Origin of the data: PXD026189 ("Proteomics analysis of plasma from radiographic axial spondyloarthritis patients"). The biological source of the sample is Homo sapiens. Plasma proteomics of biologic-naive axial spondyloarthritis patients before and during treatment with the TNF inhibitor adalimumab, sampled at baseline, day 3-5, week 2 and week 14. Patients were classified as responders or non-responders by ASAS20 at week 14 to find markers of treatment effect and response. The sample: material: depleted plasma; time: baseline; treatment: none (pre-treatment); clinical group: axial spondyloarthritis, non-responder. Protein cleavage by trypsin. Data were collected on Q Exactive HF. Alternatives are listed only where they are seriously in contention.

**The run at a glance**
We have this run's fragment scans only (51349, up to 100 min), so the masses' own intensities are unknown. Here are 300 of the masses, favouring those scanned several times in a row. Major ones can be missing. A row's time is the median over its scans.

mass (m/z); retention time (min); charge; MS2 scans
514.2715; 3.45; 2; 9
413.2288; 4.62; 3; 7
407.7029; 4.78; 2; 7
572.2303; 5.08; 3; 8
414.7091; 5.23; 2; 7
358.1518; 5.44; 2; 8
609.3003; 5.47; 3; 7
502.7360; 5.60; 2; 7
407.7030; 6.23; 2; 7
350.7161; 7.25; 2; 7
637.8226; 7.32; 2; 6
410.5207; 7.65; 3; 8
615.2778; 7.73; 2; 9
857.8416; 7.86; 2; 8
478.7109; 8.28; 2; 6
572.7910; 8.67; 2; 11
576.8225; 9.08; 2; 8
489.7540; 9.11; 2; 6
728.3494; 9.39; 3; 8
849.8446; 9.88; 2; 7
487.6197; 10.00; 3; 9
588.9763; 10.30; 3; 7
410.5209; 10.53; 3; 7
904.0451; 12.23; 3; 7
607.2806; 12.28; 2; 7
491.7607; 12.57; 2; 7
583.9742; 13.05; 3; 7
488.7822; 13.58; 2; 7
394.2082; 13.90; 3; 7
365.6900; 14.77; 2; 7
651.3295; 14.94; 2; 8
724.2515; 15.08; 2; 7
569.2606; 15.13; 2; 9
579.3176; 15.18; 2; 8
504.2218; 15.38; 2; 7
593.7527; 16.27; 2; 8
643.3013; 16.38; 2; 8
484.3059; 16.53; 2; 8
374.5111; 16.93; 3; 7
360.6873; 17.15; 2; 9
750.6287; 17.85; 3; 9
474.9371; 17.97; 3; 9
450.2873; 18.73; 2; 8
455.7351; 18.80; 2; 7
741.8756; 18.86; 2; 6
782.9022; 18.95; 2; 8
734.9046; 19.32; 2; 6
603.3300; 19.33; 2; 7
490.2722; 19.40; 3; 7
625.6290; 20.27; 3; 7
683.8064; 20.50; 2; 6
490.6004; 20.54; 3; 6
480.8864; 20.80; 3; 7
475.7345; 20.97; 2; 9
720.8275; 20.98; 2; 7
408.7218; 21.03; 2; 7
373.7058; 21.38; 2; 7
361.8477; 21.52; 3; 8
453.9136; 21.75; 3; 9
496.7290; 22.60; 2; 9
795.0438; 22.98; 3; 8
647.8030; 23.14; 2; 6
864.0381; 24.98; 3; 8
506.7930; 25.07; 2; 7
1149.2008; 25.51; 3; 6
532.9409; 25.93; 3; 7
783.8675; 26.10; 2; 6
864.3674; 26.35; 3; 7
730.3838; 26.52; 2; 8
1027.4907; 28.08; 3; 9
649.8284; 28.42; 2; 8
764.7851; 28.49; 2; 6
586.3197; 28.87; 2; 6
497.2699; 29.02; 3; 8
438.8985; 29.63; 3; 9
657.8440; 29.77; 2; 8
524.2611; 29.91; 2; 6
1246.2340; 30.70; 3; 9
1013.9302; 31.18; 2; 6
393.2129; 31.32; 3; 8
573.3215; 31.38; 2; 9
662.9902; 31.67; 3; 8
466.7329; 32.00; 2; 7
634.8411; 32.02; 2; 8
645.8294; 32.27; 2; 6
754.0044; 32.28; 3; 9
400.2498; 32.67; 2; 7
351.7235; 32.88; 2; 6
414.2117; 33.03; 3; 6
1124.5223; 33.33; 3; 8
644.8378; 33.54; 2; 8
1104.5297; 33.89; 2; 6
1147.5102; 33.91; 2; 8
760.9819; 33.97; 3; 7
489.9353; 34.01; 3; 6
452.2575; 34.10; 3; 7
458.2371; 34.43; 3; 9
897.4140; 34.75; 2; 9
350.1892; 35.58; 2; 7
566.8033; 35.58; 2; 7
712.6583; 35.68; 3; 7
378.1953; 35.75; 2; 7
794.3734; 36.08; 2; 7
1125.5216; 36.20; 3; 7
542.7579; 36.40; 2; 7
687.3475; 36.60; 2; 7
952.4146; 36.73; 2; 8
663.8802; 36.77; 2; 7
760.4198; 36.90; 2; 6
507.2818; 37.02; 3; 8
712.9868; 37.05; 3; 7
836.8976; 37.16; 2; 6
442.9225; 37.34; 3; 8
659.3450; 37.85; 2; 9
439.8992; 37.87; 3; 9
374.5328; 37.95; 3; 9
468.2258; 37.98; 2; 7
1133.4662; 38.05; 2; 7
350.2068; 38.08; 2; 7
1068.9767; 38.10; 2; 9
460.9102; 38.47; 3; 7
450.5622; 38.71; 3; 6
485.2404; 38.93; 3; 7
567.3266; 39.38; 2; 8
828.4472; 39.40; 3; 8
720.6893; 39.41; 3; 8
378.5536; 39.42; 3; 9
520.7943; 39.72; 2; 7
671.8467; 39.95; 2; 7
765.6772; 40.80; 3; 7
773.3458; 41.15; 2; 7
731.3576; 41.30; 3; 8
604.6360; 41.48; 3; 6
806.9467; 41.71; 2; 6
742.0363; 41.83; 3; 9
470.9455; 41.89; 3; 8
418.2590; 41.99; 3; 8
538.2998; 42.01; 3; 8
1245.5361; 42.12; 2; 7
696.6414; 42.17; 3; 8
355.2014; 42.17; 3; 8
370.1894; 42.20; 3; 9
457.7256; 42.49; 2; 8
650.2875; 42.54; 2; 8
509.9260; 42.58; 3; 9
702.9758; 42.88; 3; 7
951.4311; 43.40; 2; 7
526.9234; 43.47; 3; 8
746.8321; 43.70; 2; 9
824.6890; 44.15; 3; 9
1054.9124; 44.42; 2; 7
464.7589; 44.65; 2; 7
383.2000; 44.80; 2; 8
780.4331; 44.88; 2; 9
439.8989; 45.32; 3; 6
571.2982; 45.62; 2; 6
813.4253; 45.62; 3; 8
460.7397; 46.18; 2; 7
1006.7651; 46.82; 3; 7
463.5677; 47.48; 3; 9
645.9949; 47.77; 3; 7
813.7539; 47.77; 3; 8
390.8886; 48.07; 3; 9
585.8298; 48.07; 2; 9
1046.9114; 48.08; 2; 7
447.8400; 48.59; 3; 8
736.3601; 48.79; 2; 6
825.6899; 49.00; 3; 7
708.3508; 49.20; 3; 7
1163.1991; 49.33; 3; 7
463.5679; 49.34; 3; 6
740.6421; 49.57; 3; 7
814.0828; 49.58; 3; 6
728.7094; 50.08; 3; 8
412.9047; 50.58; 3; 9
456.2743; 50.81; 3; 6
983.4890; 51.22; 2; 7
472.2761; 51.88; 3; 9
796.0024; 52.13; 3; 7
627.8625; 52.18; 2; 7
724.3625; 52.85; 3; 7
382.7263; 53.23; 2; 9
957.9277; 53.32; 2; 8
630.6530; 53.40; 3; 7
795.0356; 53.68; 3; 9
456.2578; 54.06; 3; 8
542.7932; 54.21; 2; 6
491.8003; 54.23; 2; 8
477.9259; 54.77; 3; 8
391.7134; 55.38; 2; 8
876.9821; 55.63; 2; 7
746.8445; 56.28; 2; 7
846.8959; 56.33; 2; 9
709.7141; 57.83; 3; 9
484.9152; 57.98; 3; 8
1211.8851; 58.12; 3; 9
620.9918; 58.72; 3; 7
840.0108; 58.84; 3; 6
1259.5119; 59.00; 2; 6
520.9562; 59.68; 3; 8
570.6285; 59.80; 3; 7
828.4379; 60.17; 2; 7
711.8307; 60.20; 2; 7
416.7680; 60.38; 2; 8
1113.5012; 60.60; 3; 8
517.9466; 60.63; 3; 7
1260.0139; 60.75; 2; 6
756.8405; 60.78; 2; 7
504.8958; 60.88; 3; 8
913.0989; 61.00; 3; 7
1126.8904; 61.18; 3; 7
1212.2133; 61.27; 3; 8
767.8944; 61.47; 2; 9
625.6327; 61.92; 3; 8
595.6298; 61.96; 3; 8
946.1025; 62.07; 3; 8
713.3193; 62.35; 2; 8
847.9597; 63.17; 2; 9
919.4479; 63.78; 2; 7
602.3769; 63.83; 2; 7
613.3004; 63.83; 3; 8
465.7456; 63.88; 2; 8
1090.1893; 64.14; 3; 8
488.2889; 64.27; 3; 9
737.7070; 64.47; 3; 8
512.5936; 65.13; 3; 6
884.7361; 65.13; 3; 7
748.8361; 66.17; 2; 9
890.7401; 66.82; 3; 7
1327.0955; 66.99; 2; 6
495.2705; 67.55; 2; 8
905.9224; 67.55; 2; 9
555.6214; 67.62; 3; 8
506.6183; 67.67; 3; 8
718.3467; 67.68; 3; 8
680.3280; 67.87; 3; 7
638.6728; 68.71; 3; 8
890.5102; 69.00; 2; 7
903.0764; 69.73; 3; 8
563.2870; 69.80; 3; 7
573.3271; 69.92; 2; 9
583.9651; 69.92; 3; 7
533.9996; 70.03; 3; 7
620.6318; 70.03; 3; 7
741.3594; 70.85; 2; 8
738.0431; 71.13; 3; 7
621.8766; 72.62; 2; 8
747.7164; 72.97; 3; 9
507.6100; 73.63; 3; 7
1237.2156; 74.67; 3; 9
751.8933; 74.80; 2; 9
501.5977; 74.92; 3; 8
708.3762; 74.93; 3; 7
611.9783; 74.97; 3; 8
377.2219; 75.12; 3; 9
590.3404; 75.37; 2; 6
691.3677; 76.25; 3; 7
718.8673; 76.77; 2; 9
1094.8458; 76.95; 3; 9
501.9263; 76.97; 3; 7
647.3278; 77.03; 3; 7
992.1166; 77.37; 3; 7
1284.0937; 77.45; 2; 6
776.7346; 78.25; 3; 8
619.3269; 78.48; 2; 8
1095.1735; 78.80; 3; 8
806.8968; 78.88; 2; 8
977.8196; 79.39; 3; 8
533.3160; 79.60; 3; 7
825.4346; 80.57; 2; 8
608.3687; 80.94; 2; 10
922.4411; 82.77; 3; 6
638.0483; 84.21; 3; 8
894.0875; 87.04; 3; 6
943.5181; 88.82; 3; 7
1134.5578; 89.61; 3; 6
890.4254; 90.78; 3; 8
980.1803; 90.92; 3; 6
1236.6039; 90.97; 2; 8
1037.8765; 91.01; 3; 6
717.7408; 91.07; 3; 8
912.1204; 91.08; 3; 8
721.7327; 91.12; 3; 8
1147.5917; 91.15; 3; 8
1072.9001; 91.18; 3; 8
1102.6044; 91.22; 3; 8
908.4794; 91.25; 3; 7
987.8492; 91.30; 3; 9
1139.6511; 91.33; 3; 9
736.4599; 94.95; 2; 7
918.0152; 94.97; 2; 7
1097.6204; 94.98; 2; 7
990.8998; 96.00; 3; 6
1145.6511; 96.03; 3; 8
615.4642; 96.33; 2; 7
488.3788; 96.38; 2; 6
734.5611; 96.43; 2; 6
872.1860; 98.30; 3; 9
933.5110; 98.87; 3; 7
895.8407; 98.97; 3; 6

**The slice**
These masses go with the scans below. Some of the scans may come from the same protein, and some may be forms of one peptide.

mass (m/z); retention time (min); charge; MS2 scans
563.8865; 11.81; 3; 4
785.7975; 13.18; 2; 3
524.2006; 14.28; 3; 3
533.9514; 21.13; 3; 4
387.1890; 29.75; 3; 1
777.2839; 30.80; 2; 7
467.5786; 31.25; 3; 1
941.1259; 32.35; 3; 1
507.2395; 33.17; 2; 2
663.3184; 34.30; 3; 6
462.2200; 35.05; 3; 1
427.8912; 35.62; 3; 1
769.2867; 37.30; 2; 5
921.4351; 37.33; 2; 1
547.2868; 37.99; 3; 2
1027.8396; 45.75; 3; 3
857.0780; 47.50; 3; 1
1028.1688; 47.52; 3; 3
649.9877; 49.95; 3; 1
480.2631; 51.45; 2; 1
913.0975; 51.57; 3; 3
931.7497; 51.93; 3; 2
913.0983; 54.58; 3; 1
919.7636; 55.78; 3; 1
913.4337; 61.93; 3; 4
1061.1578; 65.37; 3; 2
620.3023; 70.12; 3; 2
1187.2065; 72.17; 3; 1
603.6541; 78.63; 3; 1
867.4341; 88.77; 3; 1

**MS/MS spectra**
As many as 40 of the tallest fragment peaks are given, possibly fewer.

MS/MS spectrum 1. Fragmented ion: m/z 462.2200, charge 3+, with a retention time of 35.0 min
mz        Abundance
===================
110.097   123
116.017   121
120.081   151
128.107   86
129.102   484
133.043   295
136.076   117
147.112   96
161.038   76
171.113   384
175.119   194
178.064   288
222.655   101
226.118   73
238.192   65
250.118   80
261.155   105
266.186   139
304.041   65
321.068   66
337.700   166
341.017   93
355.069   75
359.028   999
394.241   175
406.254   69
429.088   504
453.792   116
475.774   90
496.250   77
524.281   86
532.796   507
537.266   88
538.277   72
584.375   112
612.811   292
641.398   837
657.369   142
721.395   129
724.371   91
Likeliest peptide: C(cam)C(cam)NYITELRR
Probability: 99%
From: Complement C3 (C3, P01024)
What each peak is: 133.043: a1, 136.076: Imm-Y, 175.119: y1, 222.655: y3^2+, 321.068: b2, 337.700: y5^2+, 394.241: y6^2+, 475.774: y7^2+, 524.281: y8-NH3^2+, 532.796: y8^2+, 612.811: y9^2+, 657.369: y5-NH3

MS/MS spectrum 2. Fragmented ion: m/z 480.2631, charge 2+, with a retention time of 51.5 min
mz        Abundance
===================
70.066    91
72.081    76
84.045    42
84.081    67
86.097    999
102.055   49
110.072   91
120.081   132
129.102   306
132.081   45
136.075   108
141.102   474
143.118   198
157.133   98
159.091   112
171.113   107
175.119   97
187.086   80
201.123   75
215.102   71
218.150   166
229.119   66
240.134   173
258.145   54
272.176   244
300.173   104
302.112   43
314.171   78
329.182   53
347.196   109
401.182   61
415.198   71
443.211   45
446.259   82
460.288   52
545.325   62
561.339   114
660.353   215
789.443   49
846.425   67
Likeliest peptide: IWDVVEKA
Probability: 99%
From: Complement C3 (C3, P01024)
What each peak is: 72.081: Imm-V, 84.045: Imm-E-H2O, 84.081: Imm-K-NH3, 86.097: Imm-L/I, 102.055: Imm-E, 159.091: Imm-W, 201.123: y2-NH3, 215.102: int(DV), 218.150: y2, 229.119: int(VE), 240.134: int(EK-H2O), 258.145: int(EK), 272.176: a2, 300.173: b2, 302.112: int(WD), 314.171: int(DVV), 329.182: y3-H2O, 347.196: y3, 401.182: int(WDV), 415.198: b3, 443.211: int(DVVE), 446.259: y4, 545.325: y5, 660.353: y6, 846.425: y7

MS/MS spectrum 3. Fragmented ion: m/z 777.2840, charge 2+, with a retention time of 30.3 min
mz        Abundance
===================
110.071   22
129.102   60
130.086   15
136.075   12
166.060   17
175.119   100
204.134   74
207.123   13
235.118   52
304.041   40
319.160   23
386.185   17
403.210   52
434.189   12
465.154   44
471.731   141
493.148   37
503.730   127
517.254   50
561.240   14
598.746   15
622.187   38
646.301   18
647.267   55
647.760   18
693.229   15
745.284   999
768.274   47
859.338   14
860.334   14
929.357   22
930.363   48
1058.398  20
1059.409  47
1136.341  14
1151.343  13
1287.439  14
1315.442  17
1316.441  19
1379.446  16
Likeliest peptide: C(pyrocam)C(cam)EDGM(ox)RENPMR
Probability: 90%
From: Complement C3 (C3, P01024)
What each peak is: 175.119: y1, 304.041: b2, 386.185: y3-NH3, 403.210: y3, 471.731: y8-CH4SO^2+, 503.730: y8^2+, 517.254: y4, 561.240: y9^2+, 646.301: y5, 745.284: prec-CH4SO^2+, 768.274: prec-H2O^2+, 1151.343: b9, 1315.442: b11-CH4SO, 1316.441: b11-CH4SO iso1, 1379.446: b11

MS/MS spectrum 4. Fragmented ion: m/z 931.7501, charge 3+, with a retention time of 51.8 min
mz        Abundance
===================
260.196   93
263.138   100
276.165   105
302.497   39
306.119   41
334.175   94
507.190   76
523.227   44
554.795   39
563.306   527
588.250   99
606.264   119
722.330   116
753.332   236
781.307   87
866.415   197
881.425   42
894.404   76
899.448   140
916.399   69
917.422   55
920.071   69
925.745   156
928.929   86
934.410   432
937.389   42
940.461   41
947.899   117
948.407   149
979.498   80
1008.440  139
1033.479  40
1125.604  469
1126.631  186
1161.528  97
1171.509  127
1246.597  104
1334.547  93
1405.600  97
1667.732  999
Likeliest peptide: EGVQKEDIPPADLSDQVPDTESETR, carrying a calcium ion in place of two protons (+37.947 Da) at an undetermined site
Probability: 40%
Not ruled out: another sequence or form (60%)
From: Complement C3 (C3, P01024), if the peptide is right
What each peak is: 263.138: b5-NH3^2+, 276.165: y2, 722.330: y6, 881.425: b8-H2O, 899.448: b8, 916.399: y8-H2O, 925.745: prec-H2O^3+, 934.410: y8, 947.899: y17^2+, 948.407: y17^2+ iso1, 1033.479: y9, 1161.528: y10

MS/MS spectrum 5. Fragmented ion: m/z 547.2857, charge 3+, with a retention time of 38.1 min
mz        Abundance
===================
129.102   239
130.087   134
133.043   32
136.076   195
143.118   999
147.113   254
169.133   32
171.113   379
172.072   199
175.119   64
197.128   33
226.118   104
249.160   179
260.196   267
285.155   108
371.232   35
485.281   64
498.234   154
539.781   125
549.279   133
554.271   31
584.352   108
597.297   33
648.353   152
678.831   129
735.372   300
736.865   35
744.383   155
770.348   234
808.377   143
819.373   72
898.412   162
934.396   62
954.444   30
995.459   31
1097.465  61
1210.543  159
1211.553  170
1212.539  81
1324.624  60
Likeliest peptide: AVLYN(deam)YRQNQELK
Probability: 70%
Not ruled out: AVLYNYRQNQ(deam)ELK (10%); AVLYNYRQ(deam)NQELK (10%); AVLYNYRQN(deam)QELK (5%)
Same sequence; the site is what is uncertain.
From: Complement C3 (C3, P01024)
What each peak is for the leading candidate: 129.102: y1-H2O, 130.087: y1-NH3, 136.076: Imm-Y, 143.118: a2, 147.113: y1, 171.113: b2, 260.196: y2, 371.232: y3-H2O, 539.781: y8^2+, 597.297: y9^2+, 678.831: y10^2+, 735.372: y11^2+

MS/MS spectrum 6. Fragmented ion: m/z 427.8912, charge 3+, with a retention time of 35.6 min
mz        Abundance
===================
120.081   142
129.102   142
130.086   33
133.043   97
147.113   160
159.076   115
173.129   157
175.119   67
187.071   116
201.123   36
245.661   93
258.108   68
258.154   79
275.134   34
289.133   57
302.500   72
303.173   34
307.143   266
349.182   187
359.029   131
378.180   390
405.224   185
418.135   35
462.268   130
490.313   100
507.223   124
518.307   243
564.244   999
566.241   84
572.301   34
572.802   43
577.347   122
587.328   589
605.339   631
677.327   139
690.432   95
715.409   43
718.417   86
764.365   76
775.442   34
Likeliest peptide: TRFISLGEAC(cam)K
Probability: 99%
From: Complement C3 (C3, P01024)
What each peak is: 120.081: Imm-F, 129.102: y1-H2O, 130.086: y1-NH3, 133.043: Imm-C(cam), 147.113: y1, 159.076: int(GE-CO), 173.129: int(IS-CO), 187.071: int(GE), 201.123: int(IS), 258.108: int(GEA), 258.154: b2, 289.133: y2-H2O, 303.173: b5^2+, 307.143: y2, 378.180: y3, 405.224: b3, 418.135: int(GEAC(cam)), 490.313: a4, 507.223: y4, 518.307: b4, 564.244: y5, 577.347: a5, 587.328: b5-H2O, 605.339: b5, 677.327: y6, 690.432: a6, 718.417: b6, 764.365: y7, 775.442: b7

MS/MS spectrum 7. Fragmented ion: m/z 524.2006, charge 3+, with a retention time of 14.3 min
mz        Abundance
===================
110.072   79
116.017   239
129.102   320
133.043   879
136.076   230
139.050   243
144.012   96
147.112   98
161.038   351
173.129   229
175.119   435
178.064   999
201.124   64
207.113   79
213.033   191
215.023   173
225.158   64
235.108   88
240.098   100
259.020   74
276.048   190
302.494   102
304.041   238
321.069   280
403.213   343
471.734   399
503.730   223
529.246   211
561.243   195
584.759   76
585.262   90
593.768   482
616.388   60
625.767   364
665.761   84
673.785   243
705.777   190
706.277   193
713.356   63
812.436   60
Against scan 3, the neutral mass is about 17.03 Da heavier. Recurring here: that scan's y1, y3, y8^2+ and y9^2+. Moved by the same mass: scan 3's b2 to 321.069.
Likeliest peptide: C(cam)C(cam)EDGM(ox)RENPMR
Probability: 98%
From: Complement C3 (C3, P01024)
What each peak is: 133.043: a1, 175.119: y1, 321.069: b2, 403.213: y3, 471.734: y8-CH4SO^2+, 503.730: y8^2+, 529.246: y9-CH4SO^2+, 561.243: y9^2+, 593.768: y10-CH4SO^2+, 625.767: y10^2+, 673.785: y11-CH4SO^2+, 705.777: y11^2+, 706.277: y11^2+ iso1

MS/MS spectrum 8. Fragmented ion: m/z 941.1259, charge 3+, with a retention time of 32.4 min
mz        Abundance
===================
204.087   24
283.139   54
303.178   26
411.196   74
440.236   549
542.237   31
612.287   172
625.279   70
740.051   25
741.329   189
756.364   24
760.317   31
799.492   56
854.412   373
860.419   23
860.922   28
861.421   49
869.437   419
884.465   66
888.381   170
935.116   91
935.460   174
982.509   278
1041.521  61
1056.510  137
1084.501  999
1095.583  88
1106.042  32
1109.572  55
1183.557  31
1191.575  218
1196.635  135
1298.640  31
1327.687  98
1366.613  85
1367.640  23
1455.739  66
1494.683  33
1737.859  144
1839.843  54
Likeliest peptide: SGQSEDRQPVPGQQMTLKIEGDHGAR
Probability: 99%
From: Complement C3 (C3, P01024)
What each peak is: 283.139: int(PGQ), 303.178: y3, 411.196: int(PGQQ), 440.236: y4, 542.237: int(PGQQM), 612.287: y6, 741.329: y7, 760.317: b7, 854.412: y8, 860.419: y16-H2O^2+, 860.922: y16-NH3^2+, 861.421: y16-NH3^2+ iso1, 869.437: y16^2+, 888.381: b8, 935.116: prec-H2O^3+, 935.460: prec-NH3^3+, 982.509: y9, 1056.510: a10, 1084.501: b10, 1095.583: y10, 1109.572: y20^2+, 1191.575: b22^2+, 1196.635: y11, 1327.687: y12, 1366.613: b13, 1455.739: y13, 1494.683: b14, 1737.859: y16, 1839.843: b17

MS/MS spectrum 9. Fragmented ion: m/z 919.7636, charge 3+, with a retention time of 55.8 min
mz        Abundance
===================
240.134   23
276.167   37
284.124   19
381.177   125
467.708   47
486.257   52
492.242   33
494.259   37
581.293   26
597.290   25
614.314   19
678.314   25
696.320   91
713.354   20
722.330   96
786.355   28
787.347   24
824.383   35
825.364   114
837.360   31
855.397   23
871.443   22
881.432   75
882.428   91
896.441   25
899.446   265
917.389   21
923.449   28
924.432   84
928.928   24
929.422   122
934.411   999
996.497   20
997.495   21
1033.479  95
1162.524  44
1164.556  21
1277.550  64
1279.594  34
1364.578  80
Likeliest peptide: EGVQKEDIPPADLSDQ(deam)VPDTESETR at M+1
Probability: 90%
From: Complement C3 (C3, P01024)
What each peak is: 276.167: y2, 284.124: int(PAD), 381.177: int(PPAD), 467.708: y8^2+, 486.257: int(KEDI), 492.242: y4, 494.259: int(PPADL), 581.293: int(PPADLS), 722.330: y6, 786.355: b7, 824.383: y22^3+, 837.360: y7, 881.432: b8-H2O, 882.428: b8-NH3, 899.446: b8, 917.389: y8-NH3, 929.422: y17^2+, 934.411: y8, 996.497: b9, 997.495: b9 iso1, 1033.479: y9, 1162.524: y10, 1277.550: y11, 1364.578: y12

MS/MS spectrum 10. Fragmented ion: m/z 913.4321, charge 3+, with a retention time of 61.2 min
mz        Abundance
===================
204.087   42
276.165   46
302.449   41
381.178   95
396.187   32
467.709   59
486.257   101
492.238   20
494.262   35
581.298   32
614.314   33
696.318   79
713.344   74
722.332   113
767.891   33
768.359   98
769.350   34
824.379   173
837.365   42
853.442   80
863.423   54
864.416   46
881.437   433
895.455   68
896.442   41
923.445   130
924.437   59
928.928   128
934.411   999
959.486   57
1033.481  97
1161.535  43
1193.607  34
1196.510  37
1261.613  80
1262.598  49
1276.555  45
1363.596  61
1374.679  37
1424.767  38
Likeliest peptide: none found

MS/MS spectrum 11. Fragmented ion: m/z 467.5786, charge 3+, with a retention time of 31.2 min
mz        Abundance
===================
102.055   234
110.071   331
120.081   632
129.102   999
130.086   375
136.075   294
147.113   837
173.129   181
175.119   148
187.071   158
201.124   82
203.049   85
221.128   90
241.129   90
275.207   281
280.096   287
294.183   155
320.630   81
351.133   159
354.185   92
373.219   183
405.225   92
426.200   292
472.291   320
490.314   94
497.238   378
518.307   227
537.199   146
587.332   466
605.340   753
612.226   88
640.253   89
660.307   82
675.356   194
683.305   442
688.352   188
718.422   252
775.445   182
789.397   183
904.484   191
Against scan 6, this peptide measures about 119.06 Da heavier. The peaks in common include that scan's b3, b4, b5, b6, b7 and y1. Shifted by that mass: that scan's y2 to 426.200 (y3 here), y3 to 497.238 (y4 here), y5 to 683.305 (y6 here).
Likeliest peptide: TRFISLGEAC(triox)KK
Probability: 90%
From: Complement C3 (C3, P01024)
What each peak is: 102.055: Imm-E, 120.081: Imm-F, 129.102: y1-H2O, 130.086: y1-NH3, 147.113: y1, 173.129: int(IS-CO), 187.071: int(GE), 201.124: int(IS), 241.129: b2-NH3, 275.207: y2, 280.096: int(C(triox)K), 351.133: int(AC(triox)K), 405.225: b3, 426.200: y3, 490.314: a4, 497.238: y4, 518.307: b4, 587.332: b5-H2O, 605.340: b5, 683.305: y6, 718.422: b6, 775.445: b7, 904.484: b8

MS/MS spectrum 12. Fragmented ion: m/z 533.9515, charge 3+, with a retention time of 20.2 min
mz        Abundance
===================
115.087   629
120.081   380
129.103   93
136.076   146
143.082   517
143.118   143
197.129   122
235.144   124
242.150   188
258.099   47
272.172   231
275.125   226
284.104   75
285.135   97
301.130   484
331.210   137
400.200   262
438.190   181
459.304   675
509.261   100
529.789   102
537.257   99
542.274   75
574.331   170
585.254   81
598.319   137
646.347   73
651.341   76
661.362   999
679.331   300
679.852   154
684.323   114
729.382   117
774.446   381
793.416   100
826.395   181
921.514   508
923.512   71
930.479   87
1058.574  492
Likeliest peptide: AAVYHHFISDGVRK
Probability: 99%
From: Complement C3 (C3, P01024)
What each peak is: 115.087: a2, 120.081: Imm-F, 129.103: y1-H2O, 136.076: Imm-Y, 143.082: b2, 242.150: b3, 275.125: int(HH), 285.135: int(HF), 301.130: int(YH), 400.200: int(VYH), 438.190: int(YHH), 459.304: y4, 529.789: y9^2+, 537.257: int(VYHH), 542.274: b5, 574.331: y5, 585.254: int(YHHF), 598.319: y10^2+, 661.362: y6, 679.331: b6, 679.852: y11^2+, 729.382: y12^2+, 774.446: y7, 826.395: b7, 921.514: y8, 1058.574: y9

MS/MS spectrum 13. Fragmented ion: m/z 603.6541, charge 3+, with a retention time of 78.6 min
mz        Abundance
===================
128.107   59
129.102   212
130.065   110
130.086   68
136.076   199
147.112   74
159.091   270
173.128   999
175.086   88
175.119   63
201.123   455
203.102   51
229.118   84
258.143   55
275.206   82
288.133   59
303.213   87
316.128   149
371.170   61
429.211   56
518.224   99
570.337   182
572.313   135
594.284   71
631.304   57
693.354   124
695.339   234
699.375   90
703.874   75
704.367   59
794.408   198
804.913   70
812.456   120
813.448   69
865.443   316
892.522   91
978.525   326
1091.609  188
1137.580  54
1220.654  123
Likeliest peptide: SITTWEILAVSMSDKK
Probability: 99%
From: Complement C3 (C3, P01024)
What each peak is: 129.102: y1-H2O, 130.086: y1-NH3, 147.112: y1, 159.091: Imm-W, 173.128: a2, 201.123: b2, 203.102: int(TT), 258.143: int(AVS), 275.206: y2, 288.133: int(TW), 316.128: int(WE), 429.211: int(WEI), 518.224: int(TTWE), 695.339: y6, 703.874: y12^2+, 794.408: y7, 804.913: y14^2+, 865.443: y8, 978.525: y9, 1091.609: y10, 1220.654: y11

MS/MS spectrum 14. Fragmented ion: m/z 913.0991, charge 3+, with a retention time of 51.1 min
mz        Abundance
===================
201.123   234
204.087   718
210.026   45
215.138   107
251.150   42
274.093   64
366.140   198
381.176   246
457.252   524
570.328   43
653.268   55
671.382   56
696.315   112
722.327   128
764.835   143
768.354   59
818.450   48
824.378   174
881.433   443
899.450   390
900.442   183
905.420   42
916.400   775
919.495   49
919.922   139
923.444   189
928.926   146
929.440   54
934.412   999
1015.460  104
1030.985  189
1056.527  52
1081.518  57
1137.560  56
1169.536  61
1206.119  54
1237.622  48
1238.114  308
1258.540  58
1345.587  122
Likeliest peptide: EGVQKEDIPPADLSDQVPD(-h2o)TESETR
Probability: 30%
Not ruled out: another sequence or form (70%)
From: Complement C3 (C3, P01024), if the peptide is right
What each peak is: 381.176: int(PPAD), 722.327: y6, 768.354: b7-H2O, 881.433: b8-H2O, 899.450: b8, 916.400: y8, 919.922: y17^2+, 1015.460: y9, 1258.540: y11, 1345.587: y12

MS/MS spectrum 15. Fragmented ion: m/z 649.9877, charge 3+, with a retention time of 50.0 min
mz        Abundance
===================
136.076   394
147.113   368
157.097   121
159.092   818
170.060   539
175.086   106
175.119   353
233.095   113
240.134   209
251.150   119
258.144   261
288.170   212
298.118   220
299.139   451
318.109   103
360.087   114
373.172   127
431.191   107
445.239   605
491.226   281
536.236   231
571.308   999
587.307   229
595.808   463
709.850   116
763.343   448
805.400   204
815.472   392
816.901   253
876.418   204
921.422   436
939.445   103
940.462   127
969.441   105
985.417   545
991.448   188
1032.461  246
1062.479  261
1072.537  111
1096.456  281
Likeliest peptide: IW(ox)DVVEKADIGC(cam)TPGSGK
Probability: 75%
Not ruled out: another sequence or form (25%)
From: Complement C3 (C3, P01024), if the peptide is right
What each peak is: 147.113: y1, 159.092: Imm-W, 288.170: a2, 373.172: y8-H2O^2+, 431.191: b3, 445.239: y5, 709.850: y14^2+, 763.343: y8, 816.901: y16^2+, 876.418: y9, 940.462: b8-NH3, 991.448: y10, 1062.479: y11, 1072.537: b9

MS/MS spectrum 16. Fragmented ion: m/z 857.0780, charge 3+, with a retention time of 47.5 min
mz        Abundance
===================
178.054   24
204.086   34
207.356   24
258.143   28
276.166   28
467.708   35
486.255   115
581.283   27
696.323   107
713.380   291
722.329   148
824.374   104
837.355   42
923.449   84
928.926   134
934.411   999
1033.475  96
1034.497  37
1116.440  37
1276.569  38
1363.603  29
Likeliest peptide: VQKEDIPPADLSDQVPDTESETR
Probability: 90%
From: Complement C3 (C3, P01024)
What each peak is: 258.143: int(KE), 276.166: y2, 467.708: y8^2+, 486.255: int(KEDI), 713.380: b6, 722.329: y6, 837.355: y7, 928.926: y17^2+, 934.411: y8, 1033.475: y9, 1276.569: y11, 1363.603: y12

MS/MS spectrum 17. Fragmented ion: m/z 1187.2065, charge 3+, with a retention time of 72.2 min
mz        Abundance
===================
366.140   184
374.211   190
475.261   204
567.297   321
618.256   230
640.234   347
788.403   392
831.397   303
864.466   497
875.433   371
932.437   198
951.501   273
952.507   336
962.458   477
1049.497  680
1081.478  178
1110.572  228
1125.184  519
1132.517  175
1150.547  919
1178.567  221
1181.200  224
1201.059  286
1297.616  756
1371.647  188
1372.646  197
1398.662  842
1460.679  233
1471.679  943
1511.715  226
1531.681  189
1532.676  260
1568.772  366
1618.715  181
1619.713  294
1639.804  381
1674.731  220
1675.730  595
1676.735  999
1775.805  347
Likeliest peptide: ADIGC(cam)TPGSGKDYAGVFSDAGLTFTSSSGQQTAQR plus a sodium ion in place of a proton (+21.982 Da), site not determined
Probability: 40%
Not ruled out: another sequence or form (60%)
From: Complement C3 (C3, P01024), if the peptide is right
What each peak is: 374.211: y3, 475.261: y4, 618.256: b6, 788.403: y7, 875.433: y8, 962.458: y9, 1049.497: y10, 1081.478: b22^2+, 1125.184: y33^3+, 1150.547: y11, 1181.200: prec-H2O^3+, 1201.059: y23^2+, 1297.616: y12, 1398.662: y13, 1471.679: y29^2+, 1531.681: b16-H2O, 1532.676: b16-NH3, 1568.772: y15, 1639.804: y16

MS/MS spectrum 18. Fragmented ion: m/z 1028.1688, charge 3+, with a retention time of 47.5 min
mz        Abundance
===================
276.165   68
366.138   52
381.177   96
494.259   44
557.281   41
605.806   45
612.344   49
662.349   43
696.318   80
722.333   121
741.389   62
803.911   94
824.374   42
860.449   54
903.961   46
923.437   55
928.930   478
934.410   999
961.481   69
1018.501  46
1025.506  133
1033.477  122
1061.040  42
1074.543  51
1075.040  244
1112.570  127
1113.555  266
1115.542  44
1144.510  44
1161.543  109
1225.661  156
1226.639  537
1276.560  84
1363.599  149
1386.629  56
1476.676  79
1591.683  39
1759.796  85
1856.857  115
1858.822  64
Relative to scan 16, this peptide measures about 513.27 Da heavier. Recurring here: scan 16's y2, y6, y8, y9, y11, y12 and y17^2+. Moved by the same mass: scan 16's b6 to 1226.639 (b11 here).
Likeliest peptide: LGREGVQ(deam)KEDIPPADLSDQVPDTESETR
Probability: 98%
From: Complement C3 (C3, P01024)
What each peak is: 276.165: y2, 381.177: int(PPAD), 494.259: int(PPADL), 557.281: b10^2+, 612.344: b6, 662.349: b12^2+, 722.333: y6, 741.389: b7, 803.911: b15^2+, 860.449: b16^2+, 903.961: b17^2+, 928.930: y17^2+, 934.410: y8, 961.481: b18^2+, 1025.506: b19^2+, 1033.477: y9, 1075.040: b20^2+, 1113.555: b10, 1144.510: y10-NH3, 1161.543: y10, 1226.639: b11, 1276.560: y11, 1363.599: y12, 1476.676: y13, 1759.796: y16, 1856.857: y17

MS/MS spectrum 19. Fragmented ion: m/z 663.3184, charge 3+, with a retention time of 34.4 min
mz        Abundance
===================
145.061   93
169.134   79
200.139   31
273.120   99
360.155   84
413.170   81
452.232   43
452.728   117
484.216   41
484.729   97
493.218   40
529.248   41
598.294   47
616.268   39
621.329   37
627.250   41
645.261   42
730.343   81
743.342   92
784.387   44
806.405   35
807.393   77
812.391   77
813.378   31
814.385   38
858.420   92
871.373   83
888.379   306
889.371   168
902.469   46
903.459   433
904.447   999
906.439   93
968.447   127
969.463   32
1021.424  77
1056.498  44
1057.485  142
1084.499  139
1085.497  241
Compared with scan 8, this peptide measures about 833.42 Da lighter. The peaks in common include that scan's b8 and b10. Shifted by that mass, divided by the ion's charge: scan 8's y16 to 904.447 (y8 here), y16^2+ to 452.728 (y8^2+ here).
Likeliest peptide: SGQSEDRQPVPGQ(deam)Q(deam)MTLK
Probability: 85%
Not ruled out: another sequence or form (15%)
From: Complement C3 (C3, P01024)
What each peak is: 145.061: b2, 273.120: b3, 360.155: b4, 413.170: int(PGQ(deam)Q(deam)), 452.728: y8^2+, 484.216: b9-H2O^2+, 493.218: b9^2+, 621.329: y5, 645.261: int(PGQ(deam)Q(deam)MT), 807.393: y7, 858.420: y15^2+, 888.379: b8, 904.447: y8, 1084.499: b10

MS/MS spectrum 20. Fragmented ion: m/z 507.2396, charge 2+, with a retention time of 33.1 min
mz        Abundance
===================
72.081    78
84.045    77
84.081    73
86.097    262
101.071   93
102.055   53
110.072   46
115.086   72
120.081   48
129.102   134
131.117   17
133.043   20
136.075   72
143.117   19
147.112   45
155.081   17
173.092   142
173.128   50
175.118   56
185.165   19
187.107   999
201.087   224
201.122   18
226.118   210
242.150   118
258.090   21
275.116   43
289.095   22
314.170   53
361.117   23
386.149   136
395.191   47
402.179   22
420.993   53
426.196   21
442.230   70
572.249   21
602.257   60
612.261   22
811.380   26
Likeliest peptide: AELQC(cam)PQPA
Probability: 98%
From: Complement C3 (C3, P01024)
What each peak is: 84.045: Imm-E-H2O, 86.097: Imm-L/I, 101.071: Imm-Q, 102.055: Imm-E, 133.043: Imm-C(cam), 173.092: a2, 187.107: y2, 201.087: b2, 226.118: int(PQ), 242.150: int(LQ), 258.090: int(C(cam)P), 289.095: int(QC(cam)), 314.170: b3, 386.149: int(QC(cam)P), 395.191: y4-NH3, 402.179: int(LQC(cam)), 442.230: b4, 572.249: y5, 602.257: b5

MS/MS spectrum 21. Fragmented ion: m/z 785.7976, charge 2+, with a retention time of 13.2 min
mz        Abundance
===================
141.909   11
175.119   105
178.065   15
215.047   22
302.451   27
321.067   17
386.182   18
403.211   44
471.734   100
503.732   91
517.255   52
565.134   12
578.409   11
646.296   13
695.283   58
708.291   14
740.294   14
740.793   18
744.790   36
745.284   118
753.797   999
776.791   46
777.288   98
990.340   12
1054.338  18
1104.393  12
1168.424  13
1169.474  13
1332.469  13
The same neutral mass as scan 7, in a different charge state. Shared peaks include that scan's b2, y1, y3 and y8^2+.
Likeliest peptide: C(cam)C(cam)EDGM(ox)RENPMR
Probability: 99%
From: Complement C3 (C3, P01024)
What each peak is: 175.119: y1, 321.067: b2, 386.182: y3-NH3, 403.211: y3, 471.734: y8-CH4SO^2+, 503.732: y8^2+, 517.255: y4, 565.134: b4, 646.296: y5, 753.797: prec-CH4SO^2+, 776.791: prec-H2O^2+, 777.288: prec-NH3^2+, 990.340: b8-CH4SO, 1054.338: b8, 1332.469: b11-CH4SO

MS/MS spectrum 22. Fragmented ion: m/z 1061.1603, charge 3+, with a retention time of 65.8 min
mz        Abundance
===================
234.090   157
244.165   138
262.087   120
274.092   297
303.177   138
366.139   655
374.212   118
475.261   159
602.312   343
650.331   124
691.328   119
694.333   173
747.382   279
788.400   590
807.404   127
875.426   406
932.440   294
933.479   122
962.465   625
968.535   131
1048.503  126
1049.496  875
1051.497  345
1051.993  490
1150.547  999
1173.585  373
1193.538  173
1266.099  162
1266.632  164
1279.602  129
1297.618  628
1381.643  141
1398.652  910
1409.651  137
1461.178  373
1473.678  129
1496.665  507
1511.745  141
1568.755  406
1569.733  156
Likeliest peptide: C(cam)TPGSGKDYAGVFSDAGLTFTSSSGQQTAQR
Probability: 90%
From: Complement C3 (C3, P01024)
What each peak is: 234.090: a2, 262.087: b2, 303.177: y2, 374.212: y3, 475.261: y4, 691.328: y13-NH3^2+, 747.382: y14-H2O^2+, 788.400: y7, 875.426: y8, 962.465: y9, 1049.496: y10, 1150.547: y11, 1193.538: b12, 1279.602: y12-H2O, 1297.618: y12, 1381.643: y13-NH3, 1398.652: y13, 1511.745: y14, 1568.755: y15

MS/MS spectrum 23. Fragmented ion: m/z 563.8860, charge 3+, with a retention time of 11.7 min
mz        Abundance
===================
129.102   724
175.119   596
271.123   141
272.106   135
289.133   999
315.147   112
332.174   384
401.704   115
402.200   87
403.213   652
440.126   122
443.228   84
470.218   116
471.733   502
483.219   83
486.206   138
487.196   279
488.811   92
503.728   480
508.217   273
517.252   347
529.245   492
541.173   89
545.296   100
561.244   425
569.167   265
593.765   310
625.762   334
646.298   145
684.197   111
Against scan 21, this peptide measures about 119.06 Da heavier. Recurring here: scan 21's y1, y3, y4, y5 and y8^2+. Shifted by that mass: that scan's b2 to 440.126 (b3 here), b4 to 684.197 (b5 here).
Likeliest peptide: KC(cam)C(triox)EDGM(ox)RENPMR
Probability: 90%
From: Complement C3 (C3, P01024)
What each peak is: 175.119: y1, 271.123: b2-H2O, 272.106: b2-NH3, 289.133: b2, 401.704: y6^2+, 403.213: y3, 440.126: b3, 471.733: y8-CH4SO^2+, 503.728: y8^2+, 517.252: y4, 529.245: y9-CH4SO^2+, 541.173: a4, 561.244: y9^2+, 569.167: b4, 593.765: y10-CH4SO^2+, 625.762: y10^2+, 646.298: y5, 684.197: b5

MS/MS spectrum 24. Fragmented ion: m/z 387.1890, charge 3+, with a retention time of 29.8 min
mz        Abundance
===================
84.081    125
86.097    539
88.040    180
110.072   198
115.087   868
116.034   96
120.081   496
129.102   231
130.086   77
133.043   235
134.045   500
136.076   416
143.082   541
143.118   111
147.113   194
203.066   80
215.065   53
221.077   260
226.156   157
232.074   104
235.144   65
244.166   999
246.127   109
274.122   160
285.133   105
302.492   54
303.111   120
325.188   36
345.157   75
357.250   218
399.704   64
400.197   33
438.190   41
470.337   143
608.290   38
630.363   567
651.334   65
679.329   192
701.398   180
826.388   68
Against scan 12, this peptide measures about 440.29 Da lighter. Recurring here: that scan's b2 and b6. Moved by the same mass: that scan's y5 to 134.045 (y1 here), y6 to 221.077 (y2 here).
Likeliest peptide: AAVYHHFISD
Probability: 99%
From: Complement C3 (C3, P01024)
What each peak is: 86.097: Imm-L/I, 88.040: Imm-D, 110.072: Imm-H, 115.087: a2, 116.034: y1-H2O, 120.081: Imm-F, 134.045: y1, 136.076: Imm-Y, 143.082: b2, 203.066: y2-H2O, 221.077: y2, 285.133: int(HF), 400.197: int(VYH), 438.190: int(YHH), 651.334: a6, 679.329: b6

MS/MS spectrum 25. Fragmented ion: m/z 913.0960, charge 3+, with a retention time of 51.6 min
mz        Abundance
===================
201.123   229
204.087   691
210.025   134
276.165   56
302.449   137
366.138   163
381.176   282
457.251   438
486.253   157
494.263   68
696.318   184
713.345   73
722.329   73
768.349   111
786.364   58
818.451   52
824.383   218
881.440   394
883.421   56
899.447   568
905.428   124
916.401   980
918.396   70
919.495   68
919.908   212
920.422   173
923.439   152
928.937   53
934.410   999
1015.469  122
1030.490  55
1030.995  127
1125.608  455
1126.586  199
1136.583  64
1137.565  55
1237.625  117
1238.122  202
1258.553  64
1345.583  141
Likeliest peptide: EGVQKEDIPPADLSDQVPD(-h2o)TESETR
Probability: 35%
Not ruled out: another sequence or form (65%)
From: Complement C3 (C3, P01024), if the peptide is right
What each peak is: 276.165: y2, 381.176: int(PPAD), 486.253: int(KEDI), 494.263: int(PPADL), 722.329: y6, 768.349: b7-H2O, 786.364: b7, 881.440: b8-H2O, 899.447: b8, 916.401: y8, 1015.469: y9, 1258.553: y11, 1345.583: y12

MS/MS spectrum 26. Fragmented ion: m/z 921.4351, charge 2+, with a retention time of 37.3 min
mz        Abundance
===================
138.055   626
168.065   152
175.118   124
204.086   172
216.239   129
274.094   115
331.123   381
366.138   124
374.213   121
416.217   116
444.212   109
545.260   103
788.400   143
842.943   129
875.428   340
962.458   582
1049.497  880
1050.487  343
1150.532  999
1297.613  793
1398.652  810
Compared with scan 22, the neutral mass is about 1339.60 Da lighter. Recurring here: scan 22's y3, y7, y8, y9, y10, y11, y12 and y13.
Likeliest peptide: SDAGLTFTSSSGQQTAQR
Probability: 99%
From: Complement C3 (C3, P01024)
What each peak is: 175.118: y1, 331.123: b4, 374.213: y3, 444.212: b5, 545.260: b6, 788.400: y7, 875.428: y8, 962.458: y9, 1049.497: y10, 1150.532: y11, 1297.613: y12, 1398.652: y13

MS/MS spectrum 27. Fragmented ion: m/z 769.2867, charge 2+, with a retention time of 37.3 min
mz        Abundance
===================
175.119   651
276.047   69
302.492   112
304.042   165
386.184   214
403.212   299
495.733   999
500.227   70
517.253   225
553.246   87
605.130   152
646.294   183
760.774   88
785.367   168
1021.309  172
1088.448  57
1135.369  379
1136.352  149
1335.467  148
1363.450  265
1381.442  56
Against scan 3, this peptide measures about 15.99 Da lighter. The peaks in common include that scan's b2, y1, y3, y4 and y5. Shifted by that mass, divided by the ion's charge: scan 3's b9 to 1135.369, b11 to 1363.450, y8^2+ to 495.733, y9^2+ to 553.246.
Likeliest peptide: C(pyrocam)C(cam)EDGMRENPMR
Probability: 90%
From: Complement C3 (C3, P01024)
What each peak is: 175.119: y1, 276.047: a2, 304.042: b2, 386.184: y3-NH3, 403.212: y3, 495.733: y8^2+, 500.227: y4-NH3, 517.253: y4, 553.246: y9^2+, 605.130: b5, 646.294: y5, 760.774: prec-NH3^2+, 785.367: y6-NH3, 1021.309: b8, 1088.448: y9-NH3, 1135.369: b9, 1363.450: b11

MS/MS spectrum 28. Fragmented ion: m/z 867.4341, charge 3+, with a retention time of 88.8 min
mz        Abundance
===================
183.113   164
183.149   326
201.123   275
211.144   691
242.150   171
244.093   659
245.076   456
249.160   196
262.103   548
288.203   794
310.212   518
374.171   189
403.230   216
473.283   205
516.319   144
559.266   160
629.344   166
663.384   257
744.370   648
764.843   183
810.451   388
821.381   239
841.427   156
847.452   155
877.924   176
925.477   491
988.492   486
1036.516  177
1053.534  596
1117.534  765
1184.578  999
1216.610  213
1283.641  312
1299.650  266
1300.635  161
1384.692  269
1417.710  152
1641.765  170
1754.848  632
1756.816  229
Likeliest peptide: KGIC(cam)VADPFEVTVMQDFFIDLR
Probability: 99%
From: Complement C3 (C3, P01024)
What each peak is: 183.113: int(VT-H2O), 201.123: int(VT), 244.093: int(QD), 288.203: y2, 374.171: int(PFE), 403.230: y3, 516.319: y4, 559.266: b10^2+, 629.344: b6, 663.384: y5, 744.370: b7, 810.451: y6, 841.427: b8, 925.477: y7, 988.492: b9, 1036.516: y8-NH3, 1053.534: y8, 1117.534: b10, 1184.578: y9, 1216.610: b11, 1283.641: y10, 1299.650: b12-H2O, 1300.635: b12-NH3, 1384.692: y11

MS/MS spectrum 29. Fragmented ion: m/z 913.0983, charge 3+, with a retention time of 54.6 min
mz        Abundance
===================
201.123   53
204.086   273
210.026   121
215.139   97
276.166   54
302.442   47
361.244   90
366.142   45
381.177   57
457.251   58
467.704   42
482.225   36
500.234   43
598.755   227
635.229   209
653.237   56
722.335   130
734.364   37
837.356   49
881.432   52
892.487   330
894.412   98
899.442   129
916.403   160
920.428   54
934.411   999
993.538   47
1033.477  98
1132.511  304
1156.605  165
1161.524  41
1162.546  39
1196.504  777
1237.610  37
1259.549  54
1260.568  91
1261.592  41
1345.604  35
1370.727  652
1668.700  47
Likeliest peptide: EGVQKEDIPPAD(-h2o)LSDQVPDTESETR
Probability: 15%
Not ruled out: EGVQKEDIPPADLSD(-h2o)QVPDTESETR (15%); EGVQKEDIPPADLS(-h2o)DQVPDTESETR (5%); another sequence or form (65%)
Same sequence; the site is what is uncertain.
From: Complement C3 (C3, P01024), if the peptide is right
What each peak is for the leading candidate: 276.166: y2, 467.704: y8^2+, 722.335: y6, 837.356: y7, 881.432: b8-H2O, 899.442: b8, 916.403: y8-H2O, 934.411: y8, 1033.477: y9, 1161.524: y10, 1162.546: y21^2+, 1259.549: y11-NH3, 1261.592: b12, 1345.604: y12-H2O

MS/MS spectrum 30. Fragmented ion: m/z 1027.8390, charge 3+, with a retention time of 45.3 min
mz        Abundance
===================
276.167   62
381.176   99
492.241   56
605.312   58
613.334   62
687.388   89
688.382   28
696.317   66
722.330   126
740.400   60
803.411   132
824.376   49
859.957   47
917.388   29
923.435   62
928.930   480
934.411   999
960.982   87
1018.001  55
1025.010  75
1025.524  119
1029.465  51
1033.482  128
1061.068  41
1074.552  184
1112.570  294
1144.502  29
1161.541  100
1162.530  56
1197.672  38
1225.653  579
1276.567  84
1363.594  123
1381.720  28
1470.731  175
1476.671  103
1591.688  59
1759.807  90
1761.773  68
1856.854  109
Against scan 18, the neutral mass is about 0.99 Da lighter. The peaks in common include that scan's y9, y10, y11, y12, y13, y16, y17 and y17^2+. Shifted by that mass, divided by the ion's charge: that scan's b7 to 740.400, b10 to 1112.570, b11 to 1225.653, b15^2+ to 803.411, b16^2+ to 859.957.
Likeliest peptide: LGREGVQKEDIPPADLSDQVPDTESETR
Probability: 99%
From: Complement C3 (C3, P01024)
What each peak is: 276.167: y2, 381.176: int(PPAD), 492.241: y4, 613.334: b11^2+, 722.330: y6, 740.400: b7, 803.411: b15^2+, 859.957: b16^2+, 917.388: y8-NH3, 928.930: y17^2+, 934.411: y8, 960.982: b18^2+, 1025.010: b19^2+, 1033.482: y9, 1074.552: b20^2+, 1112.570: b10, 1144.502: y10-NH3, 1161.541: y10, 1225.653: b11, 1276.567: y11, 1363.594: y12, 1476.671: y13, 1591.688: y14, 1759.807: y16, 1856.854: y17

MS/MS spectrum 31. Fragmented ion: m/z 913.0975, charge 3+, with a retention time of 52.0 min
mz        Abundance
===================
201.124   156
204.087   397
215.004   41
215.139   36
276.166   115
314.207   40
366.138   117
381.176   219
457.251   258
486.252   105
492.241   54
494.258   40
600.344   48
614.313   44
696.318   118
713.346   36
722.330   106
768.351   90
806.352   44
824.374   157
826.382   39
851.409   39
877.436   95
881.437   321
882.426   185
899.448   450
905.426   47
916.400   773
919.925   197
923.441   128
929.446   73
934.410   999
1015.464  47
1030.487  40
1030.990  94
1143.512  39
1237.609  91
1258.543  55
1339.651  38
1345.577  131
Likeliest peptide: EGVQKEDIPPADLSDQVPD(-h2o)TESETR
Probability: 35%
Not ruled out: another sequence or form (65%)
From: Complement C3 (C3, P01024), if the peptide is right
What each peak is: 201.124: int(LS), 276.166: y2, 381.176: int(PPAD), 486.252: int(KEDI), 492.241: y4, 494.258: int(PPADL), 722.330: y6, 768.351: b7-H2O, 881.437: b8-H2O, 882.426: b8-NH3, 899.448: b8, 916.400: y8, 919.925: y17^2+, 1015.464: y9, 1143.512: y10, 1258.543: y11, 1345.577: y12

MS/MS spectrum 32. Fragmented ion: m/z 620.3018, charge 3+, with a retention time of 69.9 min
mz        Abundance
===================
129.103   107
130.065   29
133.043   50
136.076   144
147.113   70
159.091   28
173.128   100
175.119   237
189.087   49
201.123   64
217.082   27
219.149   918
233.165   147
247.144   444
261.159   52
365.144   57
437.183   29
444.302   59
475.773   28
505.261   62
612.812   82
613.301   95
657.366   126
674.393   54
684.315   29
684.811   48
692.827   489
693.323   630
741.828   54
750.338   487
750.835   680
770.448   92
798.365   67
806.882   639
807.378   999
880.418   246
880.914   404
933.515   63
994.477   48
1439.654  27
Against scan 1, this peptide measures about 474.25 Da heavier. Recurring here: scan 1's y1, y7^2+ and y9^2+.
Likeliest peptide: VFLDC(cam)C(cam)NYITELRR
Probability: 99%
From: Complement C3 (C3, P01024)
What each peak is: 133.043: Imm-C(cam), 136.076: Imm-Y, 175.119: y1, 219.149: a2, 233.165: int(FL-CO), 247.144: b2, 261.159: int(FL), 444.302: y3, 475.773: y7^2+, 612.812: y9^2+, 657.366: y5-NH3, 674.393: y5, 684.315: y10-NH3^2+, 684.811: y10-NH3^2+ iso1, 692.827: y10^2+, 693.323: y10^2+ iso1, 741.828: y11-NH3^2+, 750.338: y11^2+, 750.835: y11^2+ iso1, 770.448: y6-NH3, 798.365: y12-NH3^2+, 806.882: y12^2+, 807.378: y12^2+ iso1, 880.418: y13^2+, 880.914: y13^2+ iso1, 933.515: y7-NH3

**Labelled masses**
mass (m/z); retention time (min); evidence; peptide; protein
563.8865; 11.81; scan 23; KC(cam)C(triox)EDGM(ox)RENPMR; C3
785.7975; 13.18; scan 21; C(cam)C(cam)EDGM(ox)RENPMR; C3
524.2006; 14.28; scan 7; C(cam)C(cam)EDGM(ox)RENPMR; C3
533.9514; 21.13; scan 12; AAVYHHFISDGVRK; C3
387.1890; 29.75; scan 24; AAVYHHFISD; C3
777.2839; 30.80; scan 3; C(pyrocam)C(cam)EDGM(ox)RENPMR; C3
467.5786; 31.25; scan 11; TRFISLGEAC(triox)KK; C3
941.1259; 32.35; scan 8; SGQSEDRQPVPGQQMTLKIEGDHGAR; C3
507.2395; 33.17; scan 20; AELQC(cam)PQPA; C3
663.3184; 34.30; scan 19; SGQSEDRQPVPGQ(deam)Q(deam)MTLK; C3
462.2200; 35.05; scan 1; C(cam)C(cam)NYITELRR; C3
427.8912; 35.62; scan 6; TRFISLGEAC(cam)K; C3
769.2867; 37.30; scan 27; C(pyrocam)C(cam)EDGMRENPMR; C3
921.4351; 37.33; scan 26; SDAGLTFTSSSGQQTAQR; C3
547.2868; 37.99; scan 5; AVLYN(deam)YRQNQELK (site uncertain); C3
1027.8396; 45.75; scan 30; LGREGVQKEDIPPADLSDQVPDTESETR; C3
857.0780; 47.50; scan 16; VQKEDIPPADLSDQVPDTESETR; C3
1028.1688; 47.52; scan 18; LGREGVQ(deam)KEDIPPADLSDQVPDTESETR; C3
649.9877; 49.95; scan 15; IW(ox)DVVEKADIGC(cam)TPGSGK (uncertain); C3, if the peptide is right
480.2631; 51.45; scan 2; IWDVVEKA; C3
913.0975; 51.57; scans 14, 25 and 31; EGVQKEDIPPADLSDQVPD(-h2o)TESETR (only a guess); C3, if the peptide is right
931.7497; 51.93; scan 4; EGVQKEDIPPADLSDQVPDTESETR with a calcium ion in place of two protons (+37.947 Da); the site is not settled (only a guess); C3, if the peptide is right
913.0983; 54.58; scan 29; EGVQKEDIPPAD(-h2o)LSDQVPDTESETR (only a guess); C3, if the peptide is right
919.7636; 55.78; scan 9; EGVQKEDIPPADLSDQ(deam)VPDTESETR at M+1; C3
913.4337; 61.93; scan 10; unknown; -
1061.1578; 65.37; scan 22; C(cam)TPGSGKDYAGVFSDAGLTFTSSSGQQTAQR; C3
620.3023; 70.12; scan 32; VFLDC(cam)C(cam)NYITELRR; C3
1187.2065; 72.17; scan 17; ADIGC(cam)TPGSGKDYAGVFSDAGLTFTSSSGQQTAQR plus a sodium ion in place of a proton (+21.982 Da), site not determined (only a guess); C3, if the peptide is right
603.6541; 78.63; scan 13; SITTWEILAVSMSDKK; C3
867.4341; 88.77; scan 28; KGIC(cam)VADPFEVTVMQDFFIDLR; C3

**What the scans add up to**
- Scans 1, 2, 3, 5, 6, 7, 8, 9, 11, 12, 13, 16, 18, 19, 20, 21, 22, 23, 24, 26, 27, 28, 30 and 32: 20 peptides of Complement C3 (C3, P01024). These scans cover residues 567-592, 616-623, 627-666, 692-704, 711-736, 798-834, 849-861, 914-927 and 952-979 of its 1663 residues. Scans 4, 14, 15, 17, 25, 29 and 31 may belong here too.